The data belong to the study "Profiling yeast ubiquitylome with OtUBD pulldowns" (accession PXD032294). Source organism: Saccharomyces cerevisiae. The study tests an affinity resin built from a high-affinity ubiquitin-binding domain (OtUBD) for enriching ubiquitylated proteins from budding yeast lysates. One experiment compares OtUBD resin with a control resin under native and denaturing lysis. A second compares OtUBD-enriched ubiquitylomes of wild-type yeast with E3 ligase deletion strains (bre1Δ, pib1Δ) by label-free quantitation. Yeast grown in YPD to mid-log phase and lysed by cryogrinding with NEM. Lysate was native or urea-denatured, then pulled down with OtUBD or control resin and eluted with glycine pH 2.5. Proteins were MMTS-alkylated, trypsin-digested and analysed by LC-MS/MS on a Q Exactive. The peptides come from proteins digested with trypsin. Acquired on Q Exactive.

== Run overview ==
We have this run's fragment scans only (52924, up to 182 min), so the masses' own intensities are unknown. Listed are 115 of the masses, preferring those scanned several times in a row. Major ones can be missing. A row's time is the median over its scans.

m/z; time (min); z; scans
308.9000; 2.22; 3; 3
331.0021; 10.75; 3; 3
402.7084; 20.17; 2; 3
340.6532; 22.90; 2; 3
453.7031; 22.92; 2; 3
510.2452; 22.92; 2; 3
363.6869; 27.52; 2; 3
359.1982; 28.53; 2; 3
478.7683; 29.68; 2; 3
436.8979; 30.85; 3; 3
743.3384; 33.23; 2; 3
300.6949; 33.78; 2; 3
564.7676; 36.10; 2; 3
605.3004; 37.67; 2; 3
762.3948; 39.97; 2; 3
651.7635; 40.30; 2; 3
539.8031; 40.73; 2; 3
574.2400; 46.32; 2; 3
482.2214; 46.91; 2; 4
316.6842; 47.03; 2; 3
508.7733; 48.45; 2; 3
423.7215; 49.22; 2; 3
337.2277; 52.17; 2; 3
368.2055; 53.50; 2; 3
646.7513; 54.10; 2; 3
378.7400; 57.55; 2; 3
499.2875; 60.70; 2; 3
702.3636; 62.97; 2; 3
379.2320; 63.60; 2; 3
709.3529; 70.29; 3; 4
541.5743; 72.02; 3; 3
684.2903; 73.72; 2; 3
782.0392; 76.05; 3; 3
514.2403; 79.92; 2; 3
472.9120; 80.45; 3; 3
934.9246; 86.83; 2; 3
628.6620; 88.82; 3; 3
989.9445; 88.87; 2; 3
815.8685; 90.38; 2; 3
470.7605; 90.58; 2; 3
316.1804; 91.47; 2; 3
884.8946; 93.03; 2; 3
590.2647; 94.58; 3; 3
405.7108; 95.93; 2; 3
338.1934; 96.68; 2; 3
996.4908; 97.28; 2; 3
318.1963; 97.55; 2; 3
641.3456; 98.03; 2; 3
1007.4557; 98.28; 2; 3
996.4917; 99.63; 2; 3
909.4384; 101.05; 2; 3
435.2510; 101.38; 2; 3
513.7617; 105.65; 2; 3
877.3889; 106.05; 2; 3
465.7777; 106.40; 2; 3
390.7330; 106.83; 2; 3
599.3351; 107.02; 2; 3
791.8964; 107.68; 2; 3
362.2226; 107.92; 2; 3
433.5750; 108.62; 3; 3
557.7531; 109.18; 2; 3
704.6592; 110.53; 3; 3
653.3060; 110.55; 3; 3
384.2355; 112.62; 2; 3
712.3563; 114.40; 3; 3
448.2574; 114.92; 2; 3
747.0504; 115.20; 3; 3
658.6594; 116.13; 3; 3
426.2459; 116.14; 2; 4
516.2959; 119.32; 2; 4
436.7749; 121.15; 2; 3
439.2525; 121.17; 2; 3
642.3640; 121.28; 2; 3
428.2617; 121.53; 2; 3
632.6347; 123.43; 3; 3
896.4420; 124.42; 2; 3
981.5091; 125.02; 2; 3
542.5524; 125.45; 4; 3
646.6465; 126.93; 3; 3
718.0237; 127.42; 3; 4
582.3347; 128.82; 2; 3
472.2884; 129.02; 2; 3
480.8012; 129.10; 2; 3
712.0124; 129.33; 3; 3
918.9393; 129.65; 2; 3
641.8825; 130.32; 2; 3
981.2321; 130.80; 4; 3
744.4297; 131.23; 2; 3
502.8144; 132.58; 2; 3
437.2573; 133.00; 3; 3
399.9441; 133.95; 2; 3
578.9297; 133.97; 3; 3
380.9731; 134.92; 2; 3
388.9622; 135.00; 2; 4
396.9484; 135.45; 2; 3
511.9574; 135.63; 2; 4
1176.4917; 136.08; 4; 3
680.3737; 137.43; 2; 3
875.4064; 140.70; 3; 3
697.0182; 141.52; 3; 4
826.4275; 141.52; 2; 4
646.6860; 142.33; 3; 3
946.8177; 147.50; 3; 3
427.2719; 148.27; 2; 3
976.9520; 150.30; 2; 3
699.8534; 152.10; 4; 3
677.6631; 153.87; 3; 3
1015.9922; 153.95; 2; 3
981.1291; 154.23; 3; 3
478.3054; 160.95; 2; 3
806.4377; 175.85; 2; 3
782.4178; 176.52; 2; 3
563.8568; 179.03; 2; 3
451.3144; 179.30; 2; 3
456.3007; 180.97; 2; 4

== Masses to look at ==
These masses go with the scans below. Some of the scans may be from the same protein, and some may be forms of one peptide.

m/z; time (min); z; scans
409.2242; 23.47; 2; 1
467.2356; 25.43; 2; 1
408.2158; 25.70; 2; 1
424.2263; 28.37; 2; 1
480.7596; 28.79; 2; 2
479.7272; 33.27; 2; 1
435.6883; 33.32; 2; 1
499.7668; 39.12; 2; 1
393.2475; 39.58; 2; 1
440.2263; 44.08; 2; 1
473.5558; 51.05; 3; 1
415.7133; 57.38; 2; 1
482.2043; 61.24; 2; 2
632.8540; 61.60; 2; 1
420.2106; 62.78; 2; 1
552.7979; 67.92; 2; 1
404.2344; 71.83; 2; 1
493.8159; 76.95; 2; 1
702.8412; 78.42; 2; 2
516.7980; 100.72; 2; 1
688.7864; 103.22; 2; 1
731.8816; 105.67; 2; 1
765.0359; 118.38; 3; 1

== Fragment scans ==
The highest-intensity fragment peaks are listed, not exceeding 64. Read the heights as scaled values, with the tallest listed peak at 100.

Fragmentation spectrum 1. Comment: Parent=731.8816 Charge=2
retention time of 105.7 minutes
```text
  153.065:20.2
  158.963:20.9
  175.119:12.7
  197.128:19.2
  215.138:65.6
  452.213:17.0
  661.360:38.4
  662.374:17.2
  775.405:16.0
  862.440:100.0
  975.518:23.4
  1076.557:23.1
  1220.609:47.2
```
Top hit: ELGSTISNPEIFR (confidence 99%)
Protein: Cysteine--tRNA ligase (YNL247W, P53852)
Fragment assignments: 175.119 is y1, 661.360 is y5, 775.405 is y6, 862.440 is y7, 975.518 is y8, 1076.557 is y9, 1220.609 is y11, 215.138 is a2

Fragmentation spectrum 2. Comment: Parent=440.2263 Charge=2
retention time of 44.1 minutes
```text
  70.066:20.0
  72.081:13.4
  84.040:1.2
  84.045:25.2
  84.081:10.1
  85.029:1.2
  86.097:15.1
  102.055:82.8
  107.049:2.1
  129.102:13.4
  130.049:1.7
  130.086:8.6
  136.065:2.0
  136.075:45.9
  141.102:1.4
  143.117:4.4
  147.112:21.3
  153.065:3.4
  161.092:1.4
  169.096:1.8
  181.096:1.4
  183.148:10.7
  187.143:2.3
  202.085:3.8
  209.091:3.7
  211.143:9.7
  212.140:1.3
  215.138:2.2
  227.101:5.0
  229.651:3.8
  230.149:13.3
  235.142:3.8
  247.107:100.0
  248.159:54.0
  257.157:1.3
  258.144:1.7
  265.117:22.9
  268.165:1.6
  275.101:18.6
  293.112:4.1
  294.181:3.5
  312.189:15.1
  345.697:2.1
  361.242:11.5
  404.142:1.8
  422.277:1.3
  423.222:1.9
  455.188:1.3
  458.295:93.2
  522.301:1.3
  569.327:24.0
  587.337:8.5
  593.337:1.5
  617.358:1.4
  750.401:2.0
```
Top hit: EYEPLTK (confidence 99%)
Protein: ATP-dependent molecular chaperone HSC82 (HSC82, P15108) (or a close relative)
Fragment assignments: 147.112 is y1, 248.159 is y2, 361.242 is y3, 458.295 is y4, 229.651 is y4^2, 587.337 is y5, 750.401 is y6, 293.112 is b2, 129.102 is y1-H2O, 130.086 is y1-NH3, 230.149 is y2-H2O, 569.327 is y5-H2O, 275.101 is b2-H2O, 404.142 is b3-H2O, 102.055 is a1, 265.117 is a2, 183.148 is int(PL-CO), 187.143 is int(LT-CO), 209.091 is int(EP-H2O), 211.143 is int(PL), 215.138 is int(LT), 227.101 is int(EP), 294.181 is int(PLT-H2O), 312.189 is int(PLT), 70.066 is imm. P, 84.045 is imm. E-H2O, 84.081 is imm. K-NH3, 86.097 is imm. L/I, 136.075 is imm. Y

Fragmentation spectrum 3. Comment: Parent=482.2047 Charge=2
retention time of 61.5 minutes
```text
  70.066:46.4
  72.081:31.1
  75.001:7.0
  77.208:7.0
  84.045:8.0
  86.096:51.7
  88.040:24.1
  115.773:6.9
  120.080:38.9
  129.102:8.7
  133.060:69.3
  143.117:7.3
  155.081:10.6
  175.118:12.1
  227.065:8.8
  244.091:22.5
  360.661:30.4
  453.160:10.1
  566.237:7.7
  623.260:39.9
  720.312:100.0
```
Top hit: DQPGLC(mmts)ER (confidence 99%)
Protein: Lysine--tRNA ligase, cytoplasmic (KRS1, P15180)
Fragment assignments: 175.118 is y1, 453.160 is y3, 566.237 is y4, 623.260 is y5, 720.312 is y6, 360.661 is y6^2, 244.091 is b2, 227.065 is b2-NH3, 88.040 is a1, 155.081 is int(PG), 70.066 is imm. P, 84.045 is imm. E-H2O, 86.096 is imm. L/I

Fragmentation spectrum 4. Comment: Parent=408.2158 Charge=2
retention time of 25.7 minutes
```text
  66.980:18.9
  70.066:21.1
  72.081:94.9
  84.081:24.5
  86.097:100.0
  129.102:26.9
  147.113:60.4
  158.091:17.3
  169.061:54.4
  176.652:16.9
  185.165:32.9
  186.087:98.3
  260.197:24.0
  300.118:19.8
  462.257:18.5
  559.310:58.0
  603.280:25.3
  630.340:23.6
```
Top hit: ANAPSDIK (confidence 99%)
Protein: Pre-rRNA-processing protein ESF2 (ESF2, P53743)
Fragment assignments: 147.113 is y1, 260.197 is y2, 462.257 is y4, 559.310 is y5, 186.087 is b2, 129.102 is y1-H2O, 169.061 is b2-NH3, 158.091 is a2, 300.118 is int(PSD), 70.066 is imm. P, 84.081 is imm. K-NH3, 86.097 is imm. L/I

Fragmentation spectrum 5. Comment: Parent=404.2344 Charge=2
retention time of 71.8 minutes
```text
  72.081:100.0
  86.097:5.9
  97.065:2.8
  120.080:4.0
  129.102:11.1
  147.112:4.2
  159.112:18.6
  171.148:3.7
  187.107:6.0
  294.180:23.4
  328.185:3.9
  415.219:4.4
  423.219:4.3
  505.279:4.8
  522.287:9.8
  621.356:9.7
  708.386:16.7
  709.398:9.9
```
Top hit: VSVVEFK (confidence 99%)
Protein: Protein transport protein SEC13 (SEC13, Q04491)
Fragment assignments: 147.112 is y1, 294.180 is y2, 423.219 is y3, 522.287 is y4, 621.356 is y5, 708.386 is y6, 187.107 is b2, 129.102 is y1-H2O, 159.112 is a2, 328.185 is int(VVE), 415.219 is int(SVVE), 72.081 is imm. V, 120.080 is imm. F

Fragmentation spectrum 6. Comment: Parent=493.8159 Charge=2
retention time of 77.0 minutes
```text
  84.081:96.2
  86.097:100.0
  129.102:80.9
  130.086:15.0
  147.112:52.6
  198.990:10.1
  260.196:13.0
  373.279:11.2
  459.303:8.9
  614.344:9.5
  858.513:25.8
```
Top hit: KGDVITILK (confidence 99%)
Protein: LAS seventeen-binding protein 3 (LSB3, P43603) (or a close relative)
Fragment assignments: 147.112 is y1, 260.196 is y2, 373.279 is y3, 858.513 is y8, 614.344 is b6, 129.102 is y1-H2O, 130.086 is y1-NH3, 84.081 is imm. K-NH3, 86.097 is imm. L/I

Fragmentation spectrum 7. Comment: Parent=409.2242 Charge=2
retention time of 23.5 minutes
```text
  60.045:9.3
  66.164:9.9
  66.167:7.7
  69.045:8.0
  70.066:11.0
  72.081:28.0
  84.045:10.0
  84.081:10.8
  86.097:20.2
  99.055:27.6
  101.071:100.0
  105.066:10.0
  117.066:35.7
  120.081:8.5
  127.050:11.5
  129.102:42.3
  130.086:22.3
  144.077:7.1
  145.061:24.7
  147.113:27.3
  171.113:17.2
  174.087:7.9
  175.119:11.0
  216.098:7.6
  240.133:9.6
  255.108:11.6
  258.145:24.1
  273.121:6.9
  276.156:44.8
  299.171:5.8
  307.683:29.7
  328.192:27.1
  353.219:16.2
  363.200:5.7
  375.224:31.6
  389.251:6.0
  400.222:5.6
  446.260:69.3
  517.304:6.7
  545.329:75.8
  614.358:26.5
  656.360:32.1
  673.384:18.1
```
Top hit: GSQVAVEK (confidence 99%)
Protein: Heat shock protein 60, mitochondrial (HSP60, P19882)
Fragment assignments: 147.113 is y1, 276.156 is y2, 375.224 is y3, 446.260 is y4, 545.329 is y5, 673.384 is y6, 145.061 is b2, 273.121 is b3, 129.102 is y1-H2O, 130.086 is y1-NH3, 258.145 is y2-H2O, 656.360 is y6-NH3, 328.192 is y6-H2O^2, 127.050 is b2-H2O, 255.108 is b3-H2O, 117.066 is a2, 400.222 is parent-H2O^2, 171.113 is int(VA), 216.098 is int(SQ), 299.171 is int(QVA), 60.045 is imm. S, 72.081 is imm. V, 84.045 is imm. E-H2O, 84.081 is imm. K-NH3, 101.071 is imm. Q

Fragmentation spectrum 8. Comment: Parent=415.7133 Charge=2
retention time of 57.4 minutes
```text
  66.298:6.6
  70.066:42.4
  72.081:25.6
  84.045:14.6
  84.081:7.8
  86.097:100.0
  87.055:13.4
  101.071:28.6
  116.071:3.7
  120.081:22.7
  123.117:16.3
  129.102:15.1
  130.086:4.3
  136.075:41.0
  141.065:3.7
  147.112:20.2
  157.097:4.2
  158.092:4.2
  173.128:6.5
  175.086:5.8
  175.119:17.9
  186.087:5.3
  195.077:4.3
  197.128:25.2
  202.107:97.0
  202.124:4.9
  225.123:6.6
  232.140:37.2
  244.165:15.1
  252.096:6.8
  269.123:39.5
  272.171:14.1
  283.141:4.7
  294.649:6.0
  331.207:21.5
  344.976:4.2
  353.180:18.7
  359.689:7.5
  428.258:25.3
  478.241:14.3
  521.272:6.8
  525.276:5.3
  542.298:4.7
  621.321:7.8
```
Top hit: (pyro)-QLQM(ox)VGR (confidence 99%)
Protein: Repressible acid phosphatase (PHO5, P00635)
Fragment assignments: 175.119 is y1, 232.140 is y2, 331.207 is y3, 478.241 is y4, 225.123 is b2, 353.180 is b3, 158.092 is y1-NH3, 542.298 is y5-CH4SO, 84.045 is a1, 197.128 is a2, 72.081 is imm. V, 86.097 is imm. L/I, 101.071 is imm. Q

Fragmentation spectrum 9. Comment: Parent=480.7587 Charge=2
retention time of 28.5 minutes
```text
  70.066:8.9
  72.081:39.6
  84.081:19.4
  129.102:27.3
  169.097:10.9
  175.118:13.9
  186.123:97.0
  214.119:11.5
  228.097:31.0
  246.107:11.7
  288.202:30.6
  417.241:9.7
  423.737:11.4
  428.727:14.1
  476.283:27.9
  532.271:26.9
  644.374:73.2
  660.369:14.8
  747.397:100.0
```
Top hit: NVSKDELR (confidence 99%)
Protein: Small ribosomal subunit protein eS24A (RPS24A, P0CX31)
Fragment assignments: 175.118 is y1, 288.202 is y2, 417.241 is y3, 532.271 is y4, 660.369 is y5, 747.397 is y6, 423.737 is y7^2, 214.119 is b2, 186.123 is a2, 72.081 is imm. V, 84.081 is imm. K-NH3

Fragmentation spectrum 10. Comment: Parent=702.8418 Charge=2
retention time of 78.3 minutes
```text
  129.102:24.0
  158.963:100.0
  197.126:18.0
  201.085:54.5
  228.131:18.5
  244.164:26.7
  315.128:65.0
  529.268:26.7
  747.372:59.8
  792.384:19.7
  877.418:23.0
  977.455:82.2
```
Top hit: AENLTEAFGNNPK (confidence 99%)
Protein: NADPH-dependent methylglyoxal reductase GRE2 (GRE2, Q12068)
Fragment assignments: 244.164 is y2, 529.268 is y5, 747.372 is y7, 977.455 is y9, 201.085 is b2, 315.128 is b3, 129.102 is y1-H2O, 228.131 is int(NL)

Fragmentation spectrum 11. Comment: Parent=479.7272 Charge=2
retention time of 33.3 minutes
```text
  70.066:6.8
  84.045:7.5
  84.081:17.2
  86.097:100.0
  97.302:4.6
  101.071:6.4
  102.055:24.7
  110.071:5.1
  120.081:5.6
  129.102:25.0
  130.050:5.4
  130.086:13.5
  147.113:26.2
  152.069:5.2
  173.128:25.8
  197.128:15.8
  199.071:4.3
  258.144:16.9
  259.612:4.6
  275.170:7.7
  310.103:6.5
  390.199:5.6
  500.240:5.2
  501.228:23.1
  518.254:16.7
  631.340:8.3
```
Top hit: (pyro)-QSEIQDQK (confidence 99%)
Protein: Repressible acid phosphatase (PHO5, P00635)
Fragment assignments: 147.113 is y1, 275.170 is y2, 390.199 is y3, 518.254 is y4, 631.340 is y5, 199.071 is b2, 129.102 is y1-H2O, 130.086 is y1-NH3, 258.144 is y2-NH3, 500.240 is y4-H2O, 501.228 is y4-NH3, 310.103 is b3-H2O, 84.045 is a1, 84.081 is imm. K-NH3, 86.097 is imm. L/I, 101.071 is imm. Q, 102.055 is imm. E

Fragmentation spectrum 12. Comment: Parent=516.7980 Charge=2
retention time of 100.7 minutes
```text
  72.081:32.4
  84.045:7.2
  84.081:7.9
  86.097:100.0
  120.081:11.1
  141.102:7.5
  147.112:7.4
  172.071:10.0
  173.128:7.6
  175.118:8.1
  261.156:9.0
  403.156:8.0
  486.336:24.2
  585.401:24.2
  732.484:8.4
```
Top hit: GNEFVVVIR (confidence 75%)
Protein: Multisubstrate pseudouridine synthase 7 (PUS7, Q08647), if the peptide is right
Fragment assignments: 175.118 is y1, 486.336 is y4, 585.401 is y5, 732.484 is y6, 172.071 is b2, 72.081 is imm. V, 84.045 is imm. E-H2O, 86.097 is imm. L/I, 120.081 is imm. F

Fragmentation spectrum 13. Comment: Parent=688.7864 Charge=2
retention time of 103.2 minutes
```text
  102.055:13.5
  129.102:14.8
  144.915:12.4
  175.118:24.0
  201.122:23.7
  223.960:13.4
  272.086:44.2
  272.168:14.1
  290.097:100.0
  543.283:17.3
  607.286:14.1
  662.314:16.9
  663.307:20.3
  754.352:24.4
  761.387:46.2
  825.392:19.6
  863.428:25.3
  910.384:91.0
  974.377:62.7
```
Top hit: SSDLC(mmts)AFSTM(ox)PR (confidence 99%)
Protein: Protein transport protein SEC24 (SEC24, P40482) (or a close relative)
Fragment assignments: 175.118 is y1, 272.168 is y2, 607.286 is y5, 754.352 is y6, 825.392 is y7, 974.377 is y8, 290.097 is b3, 543.283 is y5-CH4SO, 761.387 is y7-CH4SO, 910.384 is y8-CH4SO, 272.086 is b3-H2O

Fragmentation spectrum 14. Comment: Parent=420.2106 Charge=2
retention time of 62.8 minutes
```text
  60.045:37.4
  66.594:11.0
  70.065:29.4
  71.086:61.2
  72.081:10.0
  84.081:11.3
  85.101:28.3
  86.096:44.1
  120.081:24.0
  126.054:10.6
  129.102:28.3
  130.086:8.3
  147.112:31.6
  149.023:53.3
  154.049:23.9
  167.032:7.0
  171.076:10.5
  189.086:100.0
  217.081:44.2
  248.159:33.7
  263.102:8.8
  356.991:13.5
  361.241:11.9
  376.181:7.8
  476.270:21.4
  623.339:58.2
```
Top hit: SEFDLTK (confidence 99%)
Protein: Vacuolar transporter chaperone complex subunit 2 (VTC2, P43585)
Fragment assignments: 147.112 is y1, 248.159 is y2, 361.241 is y3, 476.270 is y4, 623.339 is y5, 217.081 is b2, 129.102 is y1-H2O, 130.086 is y1-NH3, 60.045 is a1, 189.086 is a2, 263.102 is int(FD), 84.081 is imm. K-NH3, 86.096 is imm. L/I, 120.081 is imm. F

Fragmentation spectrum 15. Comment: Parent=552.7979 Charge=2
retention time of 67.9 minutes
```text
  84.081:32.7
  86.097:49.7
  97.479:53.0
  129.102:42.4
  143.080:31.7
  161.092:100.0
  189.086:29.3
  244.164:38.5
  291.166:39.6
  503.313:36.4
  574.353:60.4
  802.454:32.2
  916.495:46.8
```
Top hit: TSNDLALVSGK (confidence 99%)
Protein: Elongation factor 1 alpha-like protein (HBS1, P32769)
Fragment assignments: 291.166 is y3, 503.313 is y5, 574.353 is y6, 802.454 is y8, 916.495 is y9, 189.086 is b2, 129.102 is y1-H2O, 161.092 is a2, 84.081 is imm. K-NH3, 86.097 is imm. L/I

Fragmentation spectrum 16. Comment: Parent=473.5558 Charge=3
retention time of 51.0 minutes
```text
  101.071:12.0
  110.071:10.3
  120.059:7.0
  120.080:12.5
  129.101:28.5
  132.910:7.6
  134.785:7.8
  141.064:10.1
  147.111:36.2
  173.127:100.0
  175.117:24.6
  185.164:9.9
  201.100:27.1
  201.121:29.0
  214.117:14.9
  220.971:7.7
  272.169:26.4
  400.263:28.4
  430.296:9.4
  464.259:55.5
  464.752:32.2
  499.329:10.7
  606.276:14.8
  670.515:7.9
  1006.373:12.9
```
Top hit: TVIVC(mmts)NHSNTER (confidence 70%)
Protein: NGG1-interacting factor 3 (NIF3, P53081), if the peptide is right
Fragment assignments: 175.117 is y1, 606.276 is y5, 1006.373 is y8, 201.121 is b2, 173.127 is a2, 110.071 is imm. H

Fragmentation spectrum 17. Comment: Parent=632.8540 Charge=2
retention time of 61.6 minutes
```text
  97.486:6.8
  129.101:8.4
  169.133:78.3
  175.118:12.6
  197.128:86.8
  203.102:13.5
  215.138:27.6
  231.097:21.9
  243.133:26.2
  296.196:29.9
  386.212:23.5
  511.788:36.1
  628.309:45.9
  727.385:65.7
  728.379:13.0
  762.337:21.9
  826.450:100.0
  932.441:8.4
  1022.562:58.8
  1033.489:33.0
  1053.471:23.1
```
Top hit: LEPVVVNQPNR (confidence 99%)
Protein: EH domain-containing and endocytosis protein 1 (EDE1, P34216)
Fragment assignments: 175.118 is y1, 386.212 is y3, 628.309 is y5, 727.385 is y6, 826.450 is y7, 1022.562 is y9, 511.788 is y9^2, 243.133 is b2, 215.138 is a2, 169.133 is int(PV-CO), 197.128 is int(PV), 296.196 is int(PVV)

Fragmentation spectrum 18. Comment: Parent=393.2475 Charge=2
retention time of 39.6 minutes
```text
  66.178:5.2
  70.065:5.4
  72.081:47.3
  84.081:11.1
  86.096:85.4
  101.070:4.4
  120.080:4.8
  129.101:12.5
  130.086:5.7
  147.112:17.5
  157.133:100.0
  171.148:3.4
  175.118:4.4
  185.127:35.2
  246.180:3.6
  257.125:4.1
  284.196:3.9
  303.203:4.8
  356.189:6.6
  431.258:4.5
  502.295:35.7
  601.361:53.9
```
Top hit: ALVAQGVK (confidence 99%)
Protein: NADP-specific glutamate dehydrogenase 1 (GDH1, P07262)
Fragment assignments: 147.112 is y1, 246.180 is y2, 303.203 is y3, 431.258 is y4, 502.295 is y5, 601.361 is y6, 185.127 is b2, 284.196 is b3, 129.101 is y1-H2O, 130.086 is y1-NH3, 157.133 is a2, 257.125 is int(AQG), 356.189 is int(VAQG), 72.081 is imm. V, 84.081 is imm. K-NH3, 86.096 is imm. L/I, 101.070 is imm. Q

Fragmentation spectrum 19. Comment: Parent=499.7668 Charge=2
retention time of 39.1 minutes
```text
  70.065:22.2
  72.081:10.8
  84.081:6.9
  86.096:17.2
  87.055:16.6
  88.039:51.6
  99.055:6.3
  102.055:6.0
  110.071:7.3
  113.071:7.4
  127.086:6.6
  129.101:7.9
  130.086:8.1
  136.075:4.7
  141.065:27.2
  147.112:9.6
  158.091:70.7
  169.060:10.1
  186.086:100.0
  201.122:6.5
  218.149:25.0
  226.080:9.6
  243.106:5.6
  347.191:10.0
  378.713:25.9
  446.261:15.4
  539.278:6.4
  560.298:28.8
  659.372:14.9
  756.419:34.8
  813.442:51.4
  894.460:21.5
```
Top hit: NAGPVNVEAK (confidence 99%)
Protein: Vacuolar transporter chaperone complex subunit 2 (VTC2, P43585)
Fragment assignments: 147.112 is y1, 218.149 is y2, 347.191 is y3, 446.261 is y4, 560.298 is y5, 659.372 is y6, 756.419 is y7, 378.713 is y7^2, 813.442 is y8, 186.086 is b2, 243.106 is b3, 129.101 is y1-H2O, 130.086 is y1-NH3, 201.122 is y2-NH3, 169.060 is b2-NH3, 226.080 is b3-NH3, 87.055 is a1, 158.091 is a2, 539.278 is int(PVNVE), 70.065 is imm. P, 72.081 is imm. V, 84.081 is imm. K-NH3, 102.055 is imm. E

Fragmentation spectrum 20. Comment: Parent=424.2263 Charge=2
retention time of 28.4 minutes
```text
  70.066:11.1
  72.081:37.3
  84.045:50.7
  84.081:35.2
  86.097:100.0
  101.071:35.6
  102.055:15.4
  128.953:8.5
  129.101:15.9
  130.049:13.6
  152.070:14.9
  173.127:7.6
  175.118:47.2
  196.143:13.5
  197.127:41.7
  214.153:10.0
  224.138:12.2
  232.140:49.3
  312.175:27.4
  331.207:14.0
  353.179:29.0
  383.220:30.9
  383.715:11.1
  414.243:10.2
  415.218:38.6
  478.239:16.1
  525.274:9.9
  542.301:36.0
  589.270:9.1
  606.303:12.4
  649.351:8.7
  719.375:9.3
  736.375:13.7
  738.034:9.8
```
Relative to scan 8, this peptide measures about 17.03 Da heavier. Recurring here: that scan's y1, y2, y3 and y4.
Top hit: QLQM(ox)VGR (confidence 99%)
Protein: Repressible acid phosphatase (PHO5, P00635)
Fragment assignments: 175.118 is y1, 232.140 is y2, 331.207 is y3, 478.239 is y4, 606.303 is y5, 719.375 is y6, 414.243 is y4-CH4SO, 542.301 is y5-CH4SO, 589.270 is y5-NH3, 224.138 is b2-H2O, 353.179 is b3-NH3, 101.071 is a1, 214.153 is a2, 415.218 is parent-H2O^2, 72.081 is imm. V, 84.045 is imm. Q-NH3, 86.097 is imm. L/I

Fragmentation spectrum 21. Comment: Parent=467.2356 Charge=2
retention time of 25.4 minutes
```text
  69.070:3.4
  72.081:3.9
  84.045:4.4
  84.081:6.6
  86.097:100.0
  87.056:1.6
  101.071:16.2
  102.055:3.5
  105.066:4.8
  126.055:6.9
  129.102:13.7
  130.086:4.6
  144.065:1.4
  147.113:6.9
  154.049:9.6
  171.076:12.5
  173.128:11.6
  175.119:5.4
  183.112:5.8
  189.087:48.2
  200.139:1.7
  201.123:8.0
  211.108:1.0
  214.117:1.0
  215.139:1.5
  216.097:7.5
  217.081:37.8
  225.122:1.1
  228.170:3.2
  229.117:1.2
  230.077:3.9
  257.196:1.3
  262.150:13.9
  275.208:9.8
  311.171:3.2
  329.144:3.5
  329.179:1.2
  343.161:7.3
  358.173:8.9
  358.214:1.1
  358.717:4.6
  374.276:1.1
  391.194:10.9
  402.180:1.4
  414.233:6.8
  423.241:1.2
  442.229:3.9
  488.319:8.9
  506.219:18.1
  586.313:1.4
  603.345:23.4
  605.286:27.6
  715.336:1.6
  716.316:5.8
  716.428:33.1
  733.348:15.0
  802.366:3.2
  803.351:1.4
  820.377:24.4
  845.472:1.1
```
Top hit: ISQVDESR (confidence 99%)
Protein: Farnesyl pyrophosphate synthase (ERG20, P08524)
Fragment assignments: 175.119 is y1, 262.150 is y2, 391.194 is y3, 506.219 is y4, 605.286 is y5, 733.348 is y6, 820.377 is y7, 201.123 is b2, 329.179 is b3, 715.336 is y6-H2O, 716.316 is y6-NH3, 358.173 is y6-H2O^2, 802.366 is y7-H2O, 803.351 is y7-NH3, 402.180 is y7-NH3^2, 183.112 is b2-H2O, 311.171 is b3-H2O, 173.128 is a2, 189.087 is int(ES-CO), 216.097 is int(SQ), 217.081 is int(ES), 343.161 is int(QVD), 72.081 is imm. V, 84.045 is imm. E-H2O, 86.097 is imm. L/I, 101.071 is imm. Q, 102.055 is imm. E

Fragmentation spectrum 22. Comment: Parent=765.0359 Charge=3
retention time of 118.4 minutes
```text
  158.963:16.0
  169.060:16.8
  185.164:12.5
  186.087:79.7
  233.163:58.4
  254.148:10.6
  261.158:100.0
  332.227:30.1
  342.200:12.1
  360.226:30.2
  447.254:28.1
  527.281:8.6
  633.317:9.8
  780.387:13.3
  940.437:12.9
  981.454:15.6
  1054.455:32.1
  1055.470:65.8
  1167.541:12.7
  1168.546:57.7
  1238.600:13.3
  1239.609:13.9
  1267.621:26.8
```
Top hit: GQLDLINDGEGSLSNFADN(deam)GKK (confidence 90%)
Protein: Cysteine--tRNA ligase (YNL247W, P53852)
Fragment assignments: 332.227 is y3, 447.254 is y4, 633.317 is y6, 780.387 is y7, 981.454 is y9, 1238.600 is y12, 186.087 is b2, 527.281 is b5, 169.060 is b2-NH3, 342.200 is int(LDL), 1239.609 is y12 iso1

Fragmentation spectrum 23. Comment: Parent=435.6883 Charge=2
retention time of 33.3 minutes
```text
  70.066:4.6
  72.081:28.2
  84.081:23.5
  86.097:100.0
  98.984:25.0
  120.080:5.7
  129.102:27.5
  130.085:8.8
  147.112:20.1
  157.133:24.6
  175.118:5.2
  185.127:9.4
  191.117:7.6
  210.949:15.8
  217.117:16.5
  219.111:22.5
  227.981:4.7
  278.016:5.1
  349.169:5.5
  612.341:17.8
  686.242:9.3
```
Top hit: LATC(mmts)SSDK (confidence 85%)
Protein: Protein transport protein SEC13 (SEC13, Q04491)
Fragment assignments: 147.112 is y1, 349.169 is y3, 686.242 is y6, 185.127 is b2, 129.102 is y1-H2O, 130.085 is y1-NH3, 157.133 is a2, 84.081 is imm. K-NH3, 86.097 is imm. L/I

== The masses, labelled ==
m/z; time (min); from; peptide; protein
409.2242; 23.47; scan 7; GSQVAVEK; HSP60
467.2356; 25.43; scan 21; ISQVDESR; ERG20
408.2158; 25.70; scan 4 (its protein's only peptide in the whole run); ANAPSDIK; ESF2 (rests on one peptide)
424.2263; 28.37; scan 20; QLQM(ox)VGR; PHO5
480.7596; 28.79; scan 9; NVSKDELR; RPS24A
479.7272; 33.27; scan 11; (pyro)-QSEIQDQK; PHO5
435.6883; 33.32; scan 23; LATC(mmts)SSDK; SEC13
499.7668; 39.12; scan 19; NAGPVNVEAK; VTC2
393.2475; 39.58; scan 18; ALVAQGVK; GDH1
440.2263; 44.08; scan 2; EYEPLTK; HSC82 (or a close relative)
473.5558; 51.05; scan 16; TVIVC(mmts)NHSNTER (uncertain); NIF3, if the peptide is right
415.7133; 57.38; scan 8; (pyro)-QLQM(ox)VGR; PHO5
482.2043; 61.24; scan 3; DQPGLC(mmts)ER; KRS1
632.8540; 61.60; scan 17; LEPVVVNQPNR; EDE1
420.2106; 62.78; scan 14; SEFDLTK; VTC2
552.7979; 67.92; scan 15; TSNDLALVSGK; HBS1
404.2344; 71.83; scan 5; VSVVEFK; SEC13
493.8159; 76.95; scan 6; KGDVITILK; LSB3 (or a close relative)
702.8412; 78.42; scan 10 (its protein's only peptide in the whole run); AENLTEAFGNNPK; GRE2 (rests on one peptide)
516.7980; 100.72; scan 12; GNEFVVVIR (uncertain); PUS7, if the peptide is right
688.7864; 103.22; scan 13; SSDLC(mmts)AFSTM(ox)PR; SEC24 (or a close relative)
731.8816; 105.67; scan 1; ELGSTISNPEIFR; YNL247W
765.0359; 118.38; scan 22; GQLDLINDGEGSLSNFADN(deam)GKK; YNL247W

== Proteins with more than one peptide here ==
- Scans 1 and 22: 2 peptides of Cysteine--tRNA ligase (YNL247W, P53852). These scans cover residues 223-235 and 315-336 of its 767 residues.
- Scans 5 and 23: 2 peptides of Protein transport protein SEC13 (SEC13, Q04491). These scans cover residues 24-31 and 125-131 of its 297 residues.
- Scans 8, 11 and 20: 2 peptides of Repressible acid phosphatase (PHO5, P00635). These scans cover residues 68-74 and 323-330 of its 467 residues.
- Scans 14 and 19: 2 peptides of Vacuolar transporter chaperone complex subunit 2 (VTC2, P43585). These scans cover residues 334-340 and 677-686 of its 828 residues.